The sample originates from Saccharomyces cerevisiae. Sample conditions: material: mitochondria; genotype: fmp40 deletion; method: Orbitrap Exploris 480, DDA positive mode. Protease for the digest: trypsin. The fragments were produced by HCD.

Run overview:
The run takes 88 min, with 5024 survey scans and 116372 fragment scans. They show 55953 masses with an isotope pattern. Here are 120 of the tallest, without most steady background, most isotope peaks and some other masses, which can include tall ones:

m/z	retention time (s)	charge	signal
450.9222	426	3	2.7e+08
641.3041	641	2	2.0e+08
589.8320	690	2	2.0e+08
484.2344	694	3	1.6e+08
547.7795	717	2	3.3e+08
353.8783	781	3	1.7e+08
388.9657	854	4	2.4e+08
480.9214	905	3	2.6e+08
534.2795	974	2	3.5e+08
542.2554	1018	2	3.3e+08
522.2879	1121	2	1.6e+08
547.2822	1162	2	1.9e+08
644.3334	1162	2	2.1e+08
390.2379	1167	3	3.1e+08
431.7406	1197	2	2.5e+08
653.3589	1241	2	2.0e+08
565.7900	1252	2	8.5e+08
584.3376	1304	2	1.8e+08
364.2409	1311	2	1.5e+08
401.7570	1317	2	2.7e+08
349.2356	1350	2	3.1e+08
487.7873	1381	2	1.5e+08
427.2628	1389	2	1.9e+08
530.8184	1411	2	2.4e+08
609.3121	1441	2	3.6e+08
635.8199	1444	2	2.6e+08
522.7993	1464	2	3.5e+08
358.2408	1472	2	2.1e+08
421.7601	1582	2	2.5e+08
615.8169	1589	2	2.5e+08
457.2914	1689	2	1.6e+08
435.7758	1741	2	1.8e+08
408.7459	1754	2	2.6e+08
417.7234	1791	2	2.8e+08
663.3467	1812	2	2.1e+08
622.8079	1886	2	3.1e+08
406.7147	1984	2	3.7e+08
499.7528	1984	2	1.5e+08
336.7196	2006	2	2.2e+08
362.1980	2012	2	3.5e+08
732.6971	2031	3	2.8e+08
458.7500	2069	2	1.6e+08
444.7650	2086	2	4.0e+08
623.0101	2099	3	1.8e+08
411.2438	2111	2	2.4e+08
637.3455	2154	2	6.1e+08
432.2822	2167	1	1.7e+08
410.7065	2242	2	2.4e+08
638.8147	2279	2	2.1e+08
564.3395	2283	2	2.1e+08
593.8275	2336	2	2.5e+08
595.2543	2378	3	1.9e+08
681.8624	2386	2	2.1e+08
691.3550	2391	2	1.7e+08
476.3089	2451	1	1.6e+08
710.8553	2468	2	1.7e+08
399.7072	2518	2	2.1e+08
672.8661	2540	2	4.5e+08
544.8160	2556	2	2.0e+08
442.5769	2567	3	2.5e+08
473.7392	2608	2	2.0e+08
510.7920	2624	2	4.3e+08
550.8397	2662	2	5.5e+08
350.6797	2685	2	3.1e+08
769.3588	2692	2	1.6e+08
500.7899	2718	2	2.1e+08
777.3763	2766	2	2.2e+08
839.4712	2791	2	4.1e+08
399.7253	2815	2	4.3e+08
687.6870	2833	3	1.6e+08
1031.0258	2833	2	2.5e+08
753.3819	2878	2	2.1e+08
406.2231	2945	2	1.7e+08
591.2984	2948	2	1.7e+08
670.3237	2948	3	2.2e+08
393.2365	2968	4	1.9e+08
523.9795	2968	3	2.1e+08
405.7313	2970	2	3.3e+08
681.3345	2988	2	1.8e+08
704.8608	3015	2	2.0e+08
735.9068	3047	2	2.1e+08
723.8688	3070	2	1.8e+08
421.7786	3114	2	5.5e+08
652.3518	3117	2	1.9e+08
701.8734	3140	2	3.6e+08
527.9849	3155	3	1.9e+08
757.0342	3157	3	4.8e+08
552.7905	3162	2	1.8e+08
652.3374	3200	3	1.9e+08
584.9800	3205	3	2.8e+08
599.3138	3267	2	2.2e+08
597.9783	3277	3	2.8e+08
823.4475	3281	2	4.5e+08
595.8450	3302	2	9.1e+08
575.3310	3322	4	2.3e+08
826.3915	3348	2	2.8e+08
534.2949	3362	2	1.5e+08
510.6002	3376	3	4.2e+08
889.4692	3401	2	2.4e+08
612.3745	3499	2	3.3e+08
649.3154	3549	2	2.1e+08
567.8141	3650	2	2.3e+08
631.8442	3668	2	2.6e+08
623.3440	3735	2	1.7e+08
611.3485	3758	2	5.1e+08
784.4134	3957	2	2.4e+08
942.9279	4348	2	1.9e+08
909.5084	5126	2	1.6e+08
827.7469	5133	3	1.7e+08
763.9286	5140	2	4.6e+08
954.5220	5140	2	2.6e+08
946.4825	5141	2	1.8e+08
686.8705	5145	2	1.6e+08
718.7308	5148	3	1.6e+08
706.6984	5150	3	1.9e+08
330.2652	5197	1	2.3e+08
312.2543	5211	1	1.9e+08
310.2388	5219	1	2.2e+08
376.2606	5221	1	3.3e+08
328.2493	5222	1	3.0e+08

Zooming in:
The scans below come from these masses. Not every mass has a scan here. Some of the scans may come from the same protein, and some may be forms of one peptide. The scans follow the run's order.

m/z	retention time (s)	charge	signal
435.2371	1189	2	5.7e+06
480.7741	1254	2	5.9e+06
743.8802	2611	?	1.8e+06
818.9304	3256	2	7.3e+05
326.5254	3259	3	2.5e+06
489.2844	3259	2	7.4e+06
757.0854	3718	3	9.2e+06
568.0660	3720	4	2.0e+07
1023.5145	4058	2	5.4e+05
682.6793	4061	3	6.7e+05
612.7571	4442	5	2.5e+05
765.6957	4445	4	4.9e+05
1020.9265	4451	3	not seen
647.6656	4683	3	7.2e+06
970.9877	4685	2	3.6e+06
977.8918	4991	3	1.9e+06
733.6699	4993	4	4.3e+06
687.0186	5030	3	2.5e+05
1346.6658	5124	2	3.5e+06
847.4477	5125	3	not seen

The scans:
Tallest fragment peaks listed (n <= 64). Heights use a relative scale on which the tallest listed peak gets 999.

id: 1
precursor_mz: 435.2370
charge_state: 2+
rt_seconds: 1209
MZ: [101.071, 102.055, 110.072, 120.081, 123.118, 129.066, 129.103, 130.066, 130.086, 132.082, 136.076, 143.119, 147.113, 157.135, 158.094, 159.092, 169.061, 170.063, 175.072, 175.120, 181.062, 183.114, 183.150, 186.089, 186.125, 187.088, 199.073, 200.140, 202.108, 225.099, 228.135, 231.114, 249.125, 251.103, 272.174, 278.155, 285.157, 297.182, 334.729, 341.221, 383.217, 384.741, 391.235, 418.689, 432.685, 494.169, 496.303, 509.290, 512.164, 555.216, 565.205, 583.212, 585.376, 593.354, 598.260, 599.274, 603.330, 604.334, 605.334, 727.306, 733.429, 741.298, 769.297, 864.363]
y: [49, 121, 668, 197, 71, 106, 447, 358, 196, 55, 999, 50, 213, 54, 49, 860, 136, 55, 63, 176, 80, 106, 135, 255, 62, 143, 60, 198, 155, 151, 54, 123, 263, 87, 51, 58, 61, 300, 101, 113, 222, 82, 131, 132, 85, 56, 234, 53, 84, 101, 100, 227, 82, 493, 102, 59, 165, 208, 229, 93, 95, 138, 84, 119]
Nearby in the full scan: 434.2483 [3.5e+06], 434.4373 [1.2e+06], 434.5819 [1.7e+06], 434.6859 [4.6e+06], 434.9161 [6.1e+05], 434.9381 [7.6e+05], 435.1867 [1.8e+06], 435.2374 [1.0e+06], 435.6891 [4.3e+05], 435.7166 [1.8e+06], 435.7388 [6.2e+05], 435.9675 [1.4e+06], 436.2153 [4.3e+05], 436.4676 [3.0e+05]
Fragment matches: [(110.072, "H immonium"), (593.354, "y5"), (297.182, "y5 2+"), (249.125, "a2"), (496.303, "y4"), (383.217, "y3"), (120.081, "F immonium"), (175.120, "y1"), (102.055, "a1"), (158.094, "y1-NH3")]
Candidate sequences:
- EFPLAHR, probability 95%

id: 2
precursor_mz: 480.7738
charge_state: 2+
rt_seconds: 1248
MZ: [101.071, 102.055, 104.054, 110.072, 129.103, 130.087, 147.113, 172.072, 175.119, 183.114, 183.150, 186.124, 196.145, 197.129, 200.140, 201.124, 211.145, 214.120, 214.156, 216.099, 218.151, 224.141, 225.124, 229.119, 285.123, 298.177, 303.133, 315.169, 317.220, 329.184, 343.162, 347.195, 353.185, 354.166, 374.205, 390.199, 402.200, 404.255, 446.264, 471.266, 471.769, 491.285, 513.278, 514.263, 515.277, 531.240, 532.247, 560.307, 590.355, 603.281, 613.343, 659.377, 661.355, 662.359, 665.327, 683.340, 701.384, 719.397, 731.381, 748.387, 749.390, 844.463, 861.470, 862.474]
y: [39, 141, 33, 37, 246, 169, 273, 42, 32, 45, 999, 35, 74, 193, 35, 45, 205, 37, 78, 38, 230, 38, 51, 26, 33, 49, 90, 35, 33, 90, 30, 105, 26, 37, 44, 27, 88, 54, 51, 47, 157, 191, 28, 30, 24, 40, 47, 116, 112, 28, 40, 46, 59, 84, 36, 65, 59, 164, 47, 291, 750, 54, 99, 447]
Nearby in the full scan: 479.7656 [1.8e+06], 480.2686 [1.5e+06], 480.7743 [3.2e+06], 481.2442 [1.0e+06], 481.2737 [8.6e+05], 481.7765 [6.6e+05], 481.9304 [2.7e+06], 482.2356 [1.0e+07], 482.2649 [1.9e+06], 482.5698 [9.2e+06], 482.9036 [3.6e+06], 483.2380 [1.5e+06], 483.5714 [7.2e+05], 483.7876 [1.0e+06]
Fragment matches: [(147.113, "y1"), (129.103, "y1-H2O"), (491.285, "y5"), (130.087, "y1-NH3"), (719.397, "y7"), (471.769, "precursor-H2O 2+"), (102.055, "E immonium"), (590.355, "y6"), (214.156, "a2"), (683.340, "b7-H2O"), (701.384, "y7-H2O"), (404.255, "y4"), (225.124, "b2-NH3"), (101.071, "a1"), (224.141, "b2-H2O"), (354.166, "b3-NH3"), (317.220, "y3"), (353.185, "b3-H2O")]
Candidate sequences:
- QLEVSSGIK, probability 99%

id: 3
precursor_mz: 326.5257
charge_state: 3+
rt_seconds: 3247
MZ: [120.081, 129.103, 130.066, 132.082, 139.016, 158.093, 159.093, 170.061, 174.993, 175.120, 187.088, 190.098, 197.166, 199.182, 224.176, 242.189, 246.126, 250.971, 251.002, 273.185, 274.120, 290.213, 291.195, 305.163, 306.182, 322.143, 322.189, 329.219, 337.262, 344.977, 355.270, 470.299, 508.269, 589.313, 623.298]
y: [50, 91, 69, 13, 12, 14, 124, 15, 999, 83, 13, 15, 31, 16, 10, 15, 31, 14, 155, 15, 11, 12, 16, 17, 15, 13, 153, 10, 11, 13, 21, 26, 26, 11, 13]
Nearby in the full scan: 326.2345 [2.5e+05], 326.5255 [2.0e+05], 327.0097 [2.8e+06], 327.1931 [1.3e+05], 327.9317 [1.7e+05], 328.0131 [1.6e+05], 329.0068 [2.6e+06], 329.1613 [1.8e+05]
Fragment matches: [(322.189, "y2"), (159.093, "W immonium"), (175.120, "y1"), (120.081, "F immonium"), (246.126, "y3-NH3 2+"), (470.299, "b4"), (508.269, "y3"), (355.270, "b3"), (305.163, "y2-NH3"), (242.189, "b2"), (158.093, "y1-NH3"), (623.298, "y4"), (337.262, "b3-H2O"), (224.176, "b2-H2O")]
Candidate sequences:
- KLIDWFR, probability 99%

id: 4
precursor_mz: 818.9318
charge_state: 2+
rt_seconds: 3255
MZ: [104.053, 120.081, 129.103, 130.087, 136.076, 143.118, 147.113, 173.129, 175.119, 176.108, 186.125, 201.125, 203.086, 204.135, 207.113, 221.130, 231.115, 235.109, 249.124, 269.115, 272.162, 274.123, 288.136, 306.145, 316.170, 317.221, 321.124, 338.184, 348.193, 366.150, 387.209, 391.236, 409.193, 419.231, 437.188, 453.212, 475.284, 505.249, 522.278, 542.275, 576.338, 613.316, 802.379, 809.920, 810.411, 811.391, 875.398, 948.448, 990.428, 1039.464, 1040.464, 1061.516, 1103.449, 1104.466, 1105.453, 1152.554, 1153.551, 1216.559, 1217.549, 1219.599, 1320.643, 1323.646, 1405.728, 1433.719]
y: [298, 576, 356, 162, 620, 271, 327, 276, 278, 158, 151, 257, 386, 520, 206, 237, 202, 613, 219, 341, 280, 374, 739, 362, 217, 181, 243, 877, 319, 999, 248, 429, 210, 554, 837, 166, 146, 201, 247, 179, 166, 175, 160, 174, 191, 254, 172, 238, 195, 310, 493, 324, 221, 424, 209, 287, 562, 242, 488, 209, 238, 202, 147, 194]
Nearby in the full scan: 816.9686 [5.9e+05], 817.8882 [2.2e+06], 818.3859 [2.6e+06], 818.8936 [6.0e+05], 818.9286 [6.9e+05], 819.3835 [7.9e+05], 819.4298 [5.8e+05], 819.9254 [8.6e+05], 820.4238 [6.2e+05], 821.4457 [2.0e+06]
Fragment matches: [(204.135, "y2"), (129.103, "y1-H2O"), (147.113, "y1"), (1061.516, "b9"), (104.053, "M immonium"), (173.129, "a2"), (201.125, "b2"), (1320.643, "b12"), (409.193, "b7 2+"), (1219.599, "b11"), (1433.719, "b13"), (810.411, "precursor-NH3 2+"), (317.221, "y3"), (809.920, "precursor-H2O 2+"), (576.338, "y6"), (130.087, "y1-NH3"), (186.125, "y2-H2O"), (1405.728, "a13"), (475.284, "y5")]
Candidate sequences:
- TVMDRVDMITGTLGK, probability 99%

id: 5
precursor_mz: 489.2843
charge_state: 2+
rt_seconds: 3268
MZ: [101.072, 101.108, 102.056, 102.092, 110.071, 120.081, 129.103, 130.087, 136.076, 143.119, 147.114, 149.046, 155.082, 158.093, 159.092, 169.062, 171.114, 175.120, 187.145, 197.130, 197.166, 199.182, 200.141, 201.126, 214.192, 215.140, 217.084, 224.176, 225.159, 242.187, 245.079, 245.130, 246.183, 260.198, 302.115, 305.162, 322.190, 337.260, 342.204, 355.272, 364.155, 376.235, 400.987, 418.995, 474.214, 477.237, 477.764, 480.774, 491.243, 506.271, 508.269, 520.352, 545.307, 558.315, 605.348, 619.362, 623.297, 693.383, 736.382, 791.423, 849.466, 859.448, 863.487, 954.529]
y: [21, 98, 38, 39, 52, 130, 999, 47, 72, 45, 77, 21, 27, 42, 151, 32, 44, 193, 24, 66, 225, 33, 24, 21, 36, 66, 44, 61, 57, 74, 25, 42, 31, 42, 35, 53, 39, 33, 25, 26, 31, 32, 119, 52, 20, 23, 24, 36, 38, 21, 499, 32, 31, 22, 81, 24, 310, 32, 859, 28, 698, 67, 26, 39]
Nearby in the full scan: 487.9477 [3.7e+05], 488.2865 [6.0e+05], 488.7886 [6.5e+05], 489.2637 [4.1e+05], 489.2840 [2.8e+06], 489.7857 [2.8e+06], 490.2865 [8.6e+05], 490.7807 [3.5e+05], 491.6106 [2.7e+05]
Same neutral mass as scan 3, in a different charge state and at about the same time. Recurring here: scan 3's b2, b3, y1, y2, y3 and y4.
Fragment matches: [(736.382, "y5"), (849.466, "y6"), (508.269, "y3"), (623.297, "y4"), (175.120, "y1"), (159.092, "W immonium"), (120.081, "F immonium"), (101.108, "a1"), (242.187, "b2"), (224.176, "b2-H2O"), (225.159, "b2-NH3"), (305.162, "y2-NH3"), (158.093, "y1-NH3"), (322.190, "y2"), (491.243, "y3-NH3"), (214.192, "a2"), (480.774, "precursor-NH3 2+"), (302.115, "internal DW"), (337.260, "b3-H2O"), (355.272, "b3"), (342.204, "internal LID")]
Candidate sequences:
- KLIDWFR, probability 99%

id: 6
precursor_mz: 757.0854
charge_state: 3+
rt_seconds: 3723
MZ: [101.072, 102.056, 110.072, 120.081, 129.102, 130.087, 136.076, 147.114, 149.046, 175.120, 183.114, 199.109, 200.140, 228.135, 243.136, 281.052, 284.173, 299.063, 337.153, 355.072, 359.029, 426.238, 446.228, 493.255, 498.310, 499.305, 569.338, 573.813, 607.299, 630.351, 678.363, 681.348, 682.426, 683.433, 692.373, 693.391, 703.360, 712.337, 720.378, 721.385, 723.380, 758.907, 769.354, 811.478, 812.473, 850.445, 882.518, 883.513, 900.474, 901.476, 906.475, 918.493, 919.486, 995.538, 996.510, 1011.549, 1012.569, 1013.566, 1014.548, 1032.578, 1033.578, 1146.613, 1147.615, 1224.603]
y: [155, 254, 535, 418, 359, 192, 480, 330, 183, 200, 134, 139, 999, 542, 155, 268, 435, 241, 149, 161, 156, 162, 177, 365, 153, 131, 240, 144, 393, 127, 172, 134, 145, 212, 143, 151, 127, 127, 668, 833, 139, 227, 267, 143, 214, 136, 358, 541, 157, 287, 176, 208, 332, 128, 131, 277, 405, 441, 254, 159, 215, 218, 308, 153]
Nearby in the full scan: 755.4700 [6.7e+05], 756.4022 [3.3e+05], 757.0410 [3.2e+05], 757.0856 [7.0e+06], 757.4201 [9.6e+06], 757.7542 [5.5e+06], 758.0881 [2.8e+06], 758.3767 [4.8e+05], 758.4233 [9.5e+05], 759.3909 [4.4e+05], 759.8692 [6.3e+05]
Fragment matches: [(200.140, "a2"), (721.385, "b14-NH3 2+"), (720.378, "b7"), (228.135, "b2"), (110.072, "H immonium"), (1013.566, "b10-H2O"), (284.173, "y2"), (1012.569, "y19-H2O 2+"), (607.299, "b6"), (493.255, "b5"), (129.102, "y1-H2O"), (882.518, "y8"), (147.114, "y1"), (1011.549, "y9"), (102.056, "E immonium"), (1014.548, "b10-NH3"), (569.338, "y5"), (918.493, "b9"), (130.087, "y1-NH3"), (426.238, "internal NIPT"), (900.474, "b9-H2O"), (243.136, "internal LE"), (498.310, "y4"), (682.426, "y6"), (811.478, "y7"), (199.109, "internal PT"), (703.360, "b7-NH3")]
Candidate sequences:
- NIAGHNIPTLNLEAELATLHK, probability 99%

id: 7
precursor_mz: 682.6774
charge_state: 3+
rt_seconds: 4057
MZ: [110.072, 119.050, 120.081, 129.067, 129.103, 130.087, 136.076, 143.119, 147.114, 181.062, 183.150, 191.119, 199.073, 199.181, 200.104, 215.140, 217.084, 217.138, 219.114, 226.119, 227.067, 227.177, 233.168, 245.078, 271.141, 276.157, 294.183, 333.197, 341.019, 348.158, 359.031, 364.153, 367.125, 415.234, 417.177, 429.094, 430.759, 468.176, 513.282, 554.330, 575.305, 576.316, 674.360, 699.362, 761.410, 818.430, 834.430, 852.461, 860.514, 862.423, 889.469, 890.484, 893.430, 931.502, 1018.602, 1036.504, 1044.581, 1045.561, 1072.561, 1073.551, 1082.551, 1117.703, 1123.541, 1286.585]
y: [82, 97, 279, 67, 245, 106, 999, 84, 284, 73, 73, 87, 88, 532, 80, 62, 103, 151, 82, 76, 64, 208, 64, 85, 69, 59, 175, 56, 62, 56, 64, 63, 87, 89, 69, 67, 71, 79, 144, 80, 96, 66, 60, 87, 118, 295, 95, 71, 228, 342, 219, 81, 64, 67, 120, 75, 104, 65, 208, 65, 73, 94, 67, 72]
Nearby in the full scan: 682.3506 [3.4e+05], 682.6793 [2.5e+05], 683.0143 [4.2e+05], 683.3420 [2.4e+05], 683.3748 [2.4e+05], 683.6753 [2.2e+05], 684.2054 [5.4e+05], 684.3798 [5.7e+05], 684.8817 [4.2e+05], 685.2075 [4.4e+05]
Fragment matches: [(136.076, "Y immonium"), (199.181, "a2"), (818.430, "y8"), (147.114, "y1"), (120.081, "F immonium"), (129.103, "y1-H2O"), (889.469, "y9"), (227.177, "b2"), (761.410, "y7"), (130.087, "y1-NH3"), (217.084, "internal ES"), (575.305, "y5"), (199.073, "internal ES-H2O"), (191.119, "internal AF-CO"), (219.114, "internal AF"), (1036.504, "y10"), (1286.585, "y12"), (129.067, "internal AG"), (1123.541, "y11"), (364.153, "internal FES"), (276.157, "y2"), (348.158, "internal AFE")]
Candidate sequences:
- LIAFESVYSM[Oxidation]AGSVADIEK, probability 99%

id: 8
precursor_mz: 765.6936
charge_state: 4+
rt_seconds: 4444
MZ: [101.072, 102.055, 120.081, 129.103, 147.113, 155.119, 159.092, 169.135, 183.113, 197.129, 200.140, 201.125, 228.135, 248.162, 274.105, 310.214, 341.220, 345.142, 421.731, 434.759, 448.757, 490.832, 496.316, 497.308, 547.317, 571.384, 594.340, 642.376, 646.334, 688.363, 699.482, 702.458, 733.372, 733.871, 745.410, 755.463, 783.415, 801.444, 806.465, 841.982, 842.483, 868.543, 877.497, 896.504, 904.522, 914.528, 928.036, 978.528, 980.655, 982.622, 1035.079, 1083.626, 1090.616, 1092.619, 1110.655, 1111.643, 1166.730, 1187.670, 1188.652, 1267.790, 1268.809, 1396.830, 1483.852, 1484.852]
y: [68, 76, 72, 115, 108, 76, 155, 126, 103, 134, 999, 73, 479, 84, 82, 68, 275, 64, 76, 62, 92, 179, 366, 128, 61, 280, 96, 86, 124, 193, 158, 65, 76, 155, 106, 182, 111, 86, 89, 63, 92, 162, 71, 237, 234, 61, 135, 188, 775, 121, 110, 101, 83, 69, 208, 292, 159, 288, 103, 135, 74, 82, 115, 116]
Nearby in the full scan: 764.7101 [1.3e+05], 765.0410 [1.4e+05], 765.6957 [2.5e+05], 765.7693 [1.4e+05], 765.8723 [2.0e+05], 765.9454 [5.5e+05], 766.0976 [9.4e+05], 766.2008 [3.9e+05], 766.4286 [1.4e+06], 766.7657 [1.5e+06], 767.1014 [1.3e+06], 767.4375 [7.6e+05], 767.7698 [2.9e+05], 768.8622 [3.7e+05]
Fragment matches: [(200.140, "b2"), (896.504, "b8"), (1110.655, "y11"), (688.363, "y7"), (928.036, "y18 2+"), (646.334, "internal PNPSHI"), (129.103, "y1-H2O"), (783.415, "b7"), (147.113, "y1"), (183.113, "b2-NH3"), (594.340, "b11-H2O 2+"), (448.757, "b8 2+"), (801.444, "y8"), (102.055, "E immonium"), (201.125, "y2-NH3"), (120.081, "F immonium"), (1092.619, "b10"), (310.214, "internal IPV"), (914.528, "y9"), (547.317, "y11-NH3 2+")]
Candidate sequences:
- KAFHELGIPVIPNPSHIVPVLIGNADLAK, probability 90%

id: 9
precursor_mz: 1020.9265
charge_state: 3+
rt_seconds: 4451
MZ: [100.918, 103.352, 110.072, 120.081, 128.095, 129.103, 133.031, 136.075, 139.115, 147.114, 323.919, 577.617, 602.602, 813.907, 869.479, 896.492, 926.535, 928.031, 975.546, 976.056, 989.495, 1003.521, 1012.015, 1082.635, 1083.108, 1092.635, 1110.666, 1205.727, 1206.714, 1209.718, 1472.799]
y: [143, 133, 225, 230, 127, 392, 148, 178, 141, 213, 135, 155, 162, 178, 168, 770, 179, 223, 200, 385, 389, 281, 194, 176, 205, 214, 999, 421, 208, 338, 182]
Fragment matches: [(1110.666, "y11"), (896.492, "b8"), (1205.727, "b11"), (129.103, "y1-H2O"), (976.056, "y19-NH3 2+"), (1209.718, "y12"), (120.081, "F immonium"), (110.072, "H immonium"), (928.031, "y18 2+"), (1092.635, "b10"), (147.114, "y1"), (1206.714, "b23-NH3 2+"), (975.546, "b18 2+"), (1082.635, "y21 2+"), (869.479, "b16 2+")]
Candidate sequences:
- KAFHELGIPVIPNPSHIVPVLIGNADLAK at M+1, probability 90%

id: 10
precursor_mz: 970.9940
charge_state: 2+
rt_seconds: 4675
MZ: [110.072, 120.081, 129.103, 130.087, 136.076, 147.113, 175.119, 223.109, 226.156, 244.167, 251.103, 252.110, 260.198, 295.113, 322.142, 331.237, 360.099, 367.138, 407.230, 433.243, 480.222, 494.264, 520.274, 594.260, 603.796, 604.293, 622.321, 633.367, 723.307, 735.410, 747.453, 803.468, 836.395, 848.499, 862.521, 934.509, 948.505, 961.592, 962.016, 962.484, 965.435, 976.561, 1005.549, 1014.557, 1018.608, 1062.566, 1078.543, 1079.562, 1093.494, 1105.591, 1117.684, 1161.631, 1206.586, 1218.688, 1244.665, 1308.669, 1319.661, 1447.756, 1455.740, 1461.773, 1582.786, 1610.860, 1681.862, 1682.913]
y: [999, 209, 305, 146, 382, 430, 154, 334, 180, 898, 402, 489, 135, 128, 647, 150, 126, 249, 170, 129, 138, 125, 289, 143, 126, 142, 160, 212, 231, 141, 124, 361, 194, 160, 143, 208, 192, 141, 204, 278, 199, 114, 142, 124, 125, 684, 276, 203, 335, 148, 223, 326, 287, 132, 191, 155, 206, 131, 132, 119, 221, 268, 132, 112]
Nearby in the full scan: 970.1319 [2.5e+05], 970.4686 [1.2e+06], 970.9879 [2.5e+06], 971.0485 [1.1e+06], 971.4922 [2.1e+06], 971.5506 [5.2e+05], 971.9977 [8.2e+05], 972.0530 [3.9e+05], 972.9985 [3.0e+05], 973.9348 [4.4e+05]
Fragment matches: [(110.072, "H immonium"), (244.167, "y2"), (252.110, "b2"), (147.113, "y1"), (251.103, "internal SY"), (136.076, "Y immonium"), (1093.494, "b9"), (223.109, "internal SY-CO"), (129.103, "y1-H2O"), (1206.586, "b10"), (962.484, "precursor-NH3 2+"), (367.138, "b3"), (723.307, "b6"), (1319.661, "b11"), (965.435, "b8"), (836.395, "b7"), (226.156, "y2-H2O"), (407.230, "y3"), (622.321, "y5"), (848.499, "y7"), (1105.591, "y9"), (130.087, "y1-NH3"), (594.260, "b5"), (604.293, "b10 2+ M+1"), (735.410, "y6"), (480.222, "b4"), (1218.688, "y10"), (603.796, "b10 2+"), (494.264, "y4"), (1461.773, "y12"), (976.561, "y8")]
Candidate sequences:
- HNDLNELEQLLQSYPK, probability 99%

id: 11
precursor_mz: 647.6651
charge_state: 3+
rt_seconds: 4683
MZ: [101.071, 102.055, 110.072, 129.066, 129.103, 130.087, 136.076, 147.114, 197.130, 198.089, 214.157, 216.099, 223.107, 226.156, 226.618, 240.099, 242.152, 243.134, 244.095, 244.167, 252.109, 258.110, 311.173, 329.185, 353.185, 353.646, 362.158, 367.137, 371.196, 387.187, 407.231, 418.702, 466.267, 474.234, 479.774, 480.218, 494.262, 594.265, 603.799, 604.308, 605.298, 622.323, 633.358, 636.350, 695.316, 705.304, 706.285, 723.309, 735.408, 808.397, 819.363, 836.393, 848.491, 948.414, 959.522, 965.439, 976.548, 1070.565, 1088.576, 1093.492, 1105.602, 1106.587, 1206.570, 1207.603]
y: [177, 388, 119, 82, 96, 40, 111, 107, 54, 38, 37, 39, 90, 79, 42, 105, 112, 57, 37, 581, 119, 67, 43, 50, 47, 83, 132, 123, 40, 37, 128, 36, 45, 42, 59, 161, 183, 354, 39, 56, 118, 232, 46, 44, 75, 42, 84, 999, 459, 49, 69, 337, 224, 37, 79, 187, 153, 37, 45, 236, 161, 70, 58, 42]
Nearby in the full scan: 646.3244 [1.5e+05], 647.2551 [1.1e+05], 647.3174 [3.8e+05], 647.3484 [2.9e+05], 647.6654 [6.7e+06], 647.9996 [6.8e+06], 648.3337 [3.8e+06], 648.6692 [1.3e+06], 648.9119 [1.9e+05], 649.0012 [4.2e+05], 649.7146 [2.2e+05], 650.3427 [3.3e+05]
Same neutral mass as scan 10, at another charge and at about the same time. The peaks in common include scan 10's y2, y3, y4, y5, y6, y7, y8 and y9.
Fragment matches: [(723.309, "b6"), (244.167, "y2"), (735.408, "y6"), (102.055, "E immonium"), (594.265, "b5"), (836.393, "b7"), (1093.492, "b9"), (622.323, "y5"), (848.491, "y7"), (965.439, "b8"), (494.262, "y4"), (101.071, "Q immonium"), (480.218, "b4"), (1105.602, "y9"), (976.548, "y8"), (362.158, "b6 2+"), (407.231, "y3"), (367.137, "b3"), (252.109, "b2"), (110.072, "H immonium"), (605.298, "y5-NH3"), (242.152, "internal QL"), (136.076, "Y immonium"), (147.114, "y1"), (240.099, "internal EQ-H2O"), (129.103, "y1-H2O"), (706.285, "b6-NH3"), (353.646, "b6-NH3 2+"), (959.522, "y8-NH3"), (226.156, "y2-H2O"), (695.316, "a6"), (819.363, "b7-NH3"), (258.110, "internal EQ"), (479.774, "y8-H2O 2+"), (1206.570, "b10"), (243.134, "internal EL"), (604.308, "y5-H2O"), (329.185, "internal LQS"), (808.397, "a7"), (353.185, "internal LEQ-H2O"), (1088.576, "y9-NH3"), (311.173, "internal LQS-H2O"), (705.304, "b6-H2O"), (371.196, "internal LEQ"), (130.087, "y1-NH3"), (603.799, "b10 2+"), (216.099, "internal QS"), (198.089, "internal QS-H2O"), (244.095, "internal NE"), (948.414, "b8-NH3"), (214.157, "internal QL-CO"), (418.702, "b7 2+")]
Candidate sequences:
- HNDLNELEQLLQSYPK, probability 99%

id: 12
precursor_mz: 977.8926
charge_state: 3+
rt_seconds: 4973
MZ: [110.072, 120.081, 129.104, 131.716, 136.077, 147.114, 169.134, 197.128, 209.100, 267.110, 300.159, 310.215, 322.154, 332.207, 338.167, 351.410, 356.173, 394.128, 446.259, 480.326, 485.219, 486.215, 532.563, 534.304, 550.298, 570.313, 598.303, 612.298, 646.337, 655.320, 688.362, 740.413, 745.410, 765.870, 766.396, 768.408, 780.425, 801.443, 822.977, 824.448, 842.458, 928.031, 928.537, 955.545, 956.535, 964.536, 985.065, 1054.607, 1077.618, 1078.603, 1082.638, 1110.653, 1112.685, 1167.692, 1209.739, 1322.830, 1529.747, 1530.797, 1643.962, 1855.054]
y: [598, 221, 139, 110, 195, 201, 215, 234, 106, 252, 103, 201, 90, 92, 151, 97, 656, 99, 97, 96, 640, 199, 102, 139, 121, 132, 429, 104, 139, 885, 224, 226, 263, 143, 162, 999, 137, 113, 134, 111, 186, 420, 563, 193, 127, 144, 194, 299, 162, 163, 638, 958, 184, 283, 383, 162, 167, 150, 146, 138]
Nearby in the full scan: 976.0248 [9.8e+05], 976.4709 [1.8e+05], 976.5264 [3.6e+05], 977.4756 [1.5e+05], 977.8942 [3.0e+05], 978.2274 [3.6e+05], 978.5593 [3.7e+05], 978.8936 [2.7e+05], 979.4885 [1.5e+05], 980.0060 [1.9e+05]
Compared with scan 8, this peptide measures about 128.09 Da lighter. Shared peaks include scan 8's y1, y7, y8, y11 and y18 2+. Shifted by that mass: that scan's b7 to 655.320 (b6 here), b8 to 768.408 (b7 here), b10 to 964.536 (b9 here).
Fragment matches: [(768.408, "b7"), (1110.653, "y11"), (655.320, "b6"), (356.173, "b3"), (485.219, "b4"), (1082.638, "y21 2+"), (110.072, "H immonium"), (928.537, "y18 2+ M+1"), (598.303, "b5"), (928.031, "y18 2+"), (1209.739, "y12"), (1167.692, "y23 2+"), (267.110, "internal HE"), (197.128, "internal PV"), (740.413, "a7"), (688.362, "y7"), (120.081, "F immonium"), (169.134, "internal PV-CO"), (310.215, "internal IPV"), (147.114, "y1"), (1077.618, "b10"), (1322.830, "y13"), (338.167, "b3-H2O"), (1643.962, "y16"), (964.536, "b9"), (534.304, "internal PSHIV"), (129.104, "y1-H2O"), (646.337, "internal PNPSHI"), (1855.054, "y18"), (801.443, "y8"), (300.159, "internal ELG"), (446.259, "y4"), (480.326, "internal PVLIG"), (322.154, "internal PSH")]
Candidate sequences:
- AFHELGIPVIPNPSHIVPVLIGNADLAK, probability 99%

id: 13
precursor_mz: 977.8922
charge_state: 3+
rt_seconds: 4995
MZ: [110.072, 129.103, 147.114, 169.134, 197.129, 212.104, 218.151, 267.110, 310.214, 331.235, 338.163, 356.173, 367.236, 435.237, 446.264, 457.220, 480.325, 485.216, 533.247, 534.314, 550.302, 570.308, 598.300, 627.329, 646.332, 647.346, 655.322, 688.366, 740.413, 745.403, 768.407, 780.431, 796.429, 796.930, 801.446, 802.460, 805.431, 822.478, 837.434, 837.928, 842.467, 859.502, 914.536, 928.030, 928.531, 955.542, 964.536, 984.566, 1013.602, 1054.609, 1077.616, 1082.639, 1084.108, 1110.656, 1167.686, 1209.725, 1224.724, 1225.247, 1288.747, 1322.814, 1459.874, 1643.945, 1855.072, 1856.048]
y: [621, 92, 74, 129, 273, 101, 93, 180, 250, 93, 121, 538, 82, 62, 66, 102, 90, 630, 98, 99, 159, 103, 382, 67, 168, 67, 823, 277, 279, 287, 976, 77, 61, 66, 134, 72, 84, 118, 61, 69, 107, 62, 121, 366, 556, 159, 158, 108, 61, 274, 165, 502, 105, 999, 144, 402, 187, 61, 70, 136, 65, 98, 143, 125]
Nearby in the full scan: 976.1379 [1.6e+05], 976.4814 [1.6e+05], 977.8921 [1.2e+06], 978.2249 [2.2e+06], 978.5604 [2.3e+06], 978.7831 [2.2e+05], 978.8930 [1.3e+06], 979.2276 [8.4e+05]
Same precursor as scan 12 and at about the same time. The peaks in common include scan 12's y11, y12, y13, y16, y18, y18 2+, y21 2+ and y23 2+.
Fragment matches: [(1110.656, "y11"), (768.407, "b7"), (655.322, "b6"), (485.216, "b4"), (110.072, "H immonium"), (928.531, "y18 2+ M+1"), (356.173, "b3"), (1082.639, "y21 2+"), (1209.725, "y12"), (598.300, "b5"), (928.030, "y18 2+"), (740.413, "a7"), (688.366, "y7"), (197.129, "internal PV"), (310.214, "internal IPV"), (267.110, "internal HE"), (646.332, "internal PNPSHI"), (1077.616, "b10"), (964.536, "b9"), (1167.686, "y23 2+"), (1855.072, "y18"), (1322.814, "y13"), (801.446, "y8"), (169.134, "internal PV-CO"), (914.536, "y9"), (338.163, "b3-H2O"), (822.478, "y16 2+"), (984.566, "y19 2+"), (570.308, "a5"), (457.220, "a4"), (212.104, "internal PN"), (533.247, "internal PNPSH"), (1643.945, "y16"), (218.151, "y2"), (331.235, "y3"), (129.103, "y1-H2O"), (805.431, "b15 2+"), (367.236, "internal GIPV"), (147.114, "y1"), (1288.747, "y25 2+"), (627.329, "a6"), (446.264, "y4"), (796.930, "b15-H2O 2+ M+1"), (1459.874, "y14"), (859.502, "y25 3+"), (435.237, "internal PSHI"), (1013.602, "y10"), (796.429, "b15-H2O 2+")]
Candidate sequences:
- AFHELGIPVIPNPSHIVPVLIGNADLAK, probability 99%

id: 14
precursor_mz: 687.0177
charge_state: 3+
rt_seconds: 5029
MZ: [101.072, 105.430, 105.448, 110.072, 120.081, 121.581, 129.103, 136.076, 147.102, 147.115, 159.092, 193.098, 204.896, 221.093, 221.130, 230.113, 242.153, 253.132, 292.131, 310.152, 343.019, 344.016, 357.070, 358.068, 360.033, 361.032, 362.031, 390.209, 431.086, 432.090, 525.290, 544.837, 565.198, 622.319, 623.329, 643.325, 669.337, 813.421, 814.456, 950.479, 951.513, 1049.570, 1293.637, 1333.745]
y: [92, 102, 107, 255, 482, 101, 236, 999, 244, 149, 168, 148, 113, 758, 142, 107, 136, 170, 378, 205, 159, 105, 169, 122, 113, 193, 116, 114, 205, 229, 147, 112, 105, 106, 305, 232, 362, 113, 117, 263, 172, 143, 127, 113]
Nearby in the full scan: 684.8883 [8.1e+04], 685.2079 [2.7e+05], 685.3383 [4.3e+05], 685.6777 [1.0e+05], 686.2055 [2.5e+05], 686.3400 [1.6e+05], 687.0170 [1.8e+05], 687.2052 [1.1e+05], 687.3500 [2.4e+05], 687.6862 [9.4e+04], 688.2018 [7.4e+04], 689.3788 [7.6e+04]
Fragment matches: [(136.076, "Y immonium"), (221.093, "b2"), (120.081, "F immonium"), (292.131, "b3"), (950.479, "y9"), (110.072, "H immonium"), (643.325, "y6"), (310.152, "y3"), (253.132, "y2"), (193.098, "a2"), (525.290, "y10 2+"), (1049.570, "y10"), (242.153, "internal GAL"), (1293.637, "y12"), (813.421, "y8")]
Candidate sequences:
- YGALTFLDEVHAVGLYGPH, probability 99%

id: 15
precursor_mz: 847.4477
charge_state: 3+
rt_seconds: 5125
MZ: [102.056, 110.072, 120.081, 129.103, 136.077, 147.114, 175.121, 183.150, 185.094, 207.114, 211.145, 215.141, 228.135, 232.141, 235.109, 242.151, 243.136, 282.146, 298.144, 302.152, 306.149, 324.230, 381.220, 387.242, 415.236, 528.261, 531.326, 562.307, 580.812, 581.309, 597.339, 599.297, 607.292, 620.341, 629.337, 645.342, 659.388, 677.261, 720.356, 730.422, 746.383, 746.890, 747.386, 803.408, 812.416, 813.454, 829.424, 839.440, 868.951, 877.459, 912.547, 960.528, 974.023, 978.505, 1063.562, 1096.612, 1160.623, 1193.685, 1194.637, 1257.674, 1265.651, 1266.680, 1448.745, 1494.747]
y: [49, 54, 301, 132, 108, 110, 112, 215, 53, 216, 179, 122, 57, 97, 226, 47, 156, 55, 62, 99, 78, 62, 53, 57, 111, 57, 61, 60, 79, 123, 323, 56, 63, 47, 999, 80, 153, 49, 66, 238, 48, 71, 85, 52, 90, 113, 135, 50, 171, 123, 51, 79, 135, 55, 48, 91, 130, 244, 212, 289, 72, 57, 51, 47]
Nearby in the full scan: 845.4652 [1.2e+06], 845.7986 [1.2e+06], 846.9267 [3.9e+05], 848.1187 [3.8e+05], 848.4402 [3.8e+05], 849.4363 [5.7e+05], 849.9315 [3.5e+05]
Fragment matches: [(629.337, "y13 2+"), (597.339, "y13-CH4SO 2+"), (120.081, "F immonium"), (1257.674, "y13"), (730.422, "y8"), (235.109, "b2"), (207.114, "a2"), (183.150, "internal LP-CO"), (211.145, "internal LP"), (659.388, "y7"), (1160.623, "y12"), (877.459, "y9"), (215.141, "internal TL"), (175.121, "y1"), (415.236, "internal PGFI"), (302.152, "internal PGF"), (1096.612, "y12-CH4SO"), (580.812, "y12 2+"), (306.149, "b3"), (1265.651, "b12-H2O"), (607.292, "b6"), (531.326, "y5"), (562.307, "internal PGFIF"), (282.146, "internal PPS"), (185.094, "internal PS"), (1063.562, "y11"), (620.341, "y13-H2O 2+")]
Candidate sequences:
- SFAPGFIFTTTLPPSVM[Oxidation]AGATAAIR, probability 90%

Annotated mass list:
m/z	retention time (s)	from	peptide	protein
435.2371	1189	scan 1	EFPLAHR	HEM1
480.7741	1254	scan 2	QLEVSSGIK	HEM1
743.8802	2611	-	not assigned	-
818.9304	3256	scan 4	TVMDRVDMITGTLGK	HEM1
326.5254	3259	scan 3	KLIDWFR	HEM1
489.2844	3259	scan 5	KLIDWFR	HEM1
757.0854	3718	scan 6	NIAGHNIPTLNLEAELATLHK	HEM1
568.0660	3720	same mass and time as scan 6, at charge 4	NIAGHNIPTLNLEAELATLHK	HEM1
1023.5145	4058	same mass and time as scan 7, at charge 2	LIAFESVYSM[Oxidation]AGSVADIEK	HEM1
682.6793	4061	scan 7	LIAFESVYSM[Oxidation]AGSVADIEK	HEM1
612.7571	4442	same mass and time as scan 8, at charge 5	KAFHELGIPVIPNPSHIVPVLIGNADLAK	HEM1
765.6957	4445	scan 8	KAFHELGIPVIPNPSHIVPVLIGNADLAK	HEM1
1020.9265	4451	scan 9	KAFHELGIPVIPNPSHIVPVLIGNADLAK at M+1	HEM1
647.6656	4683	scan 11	HNDLNELEQLLQSYPK	HEM1
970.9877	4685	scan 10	HNDLNELEQLLQSYPK	HEM1
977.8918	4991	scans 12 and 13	AFHELGIPVIPNPSHIVPVLIGNADLAK	HEM1
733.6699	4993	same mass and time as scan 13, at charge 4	AFHELGIPVIPNPSHIVPVLIGNADLAK	HEM1
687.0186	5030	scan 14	YGALTFLDEVHAVGLYGPH	HEM1
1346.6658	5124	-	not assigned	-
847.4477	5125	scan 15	SFAPGFIFTTTLPPSVM[Oxidation]AGATAAIR	HEM1

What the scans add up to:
- Scans 1, 2, 3, 4, 5, 6, 7, 8, 9, 10, 11, 12, 13, 14 and 15: 11 peptides of 5-aminolevulinate synthase, mitochondrial (HEM1, P09950). These scans cover residues 102-108, 152-172, 228-243, 248-266, 274-292, 323-337, 351-382, 403-431 and 539-547 of its 548 residues.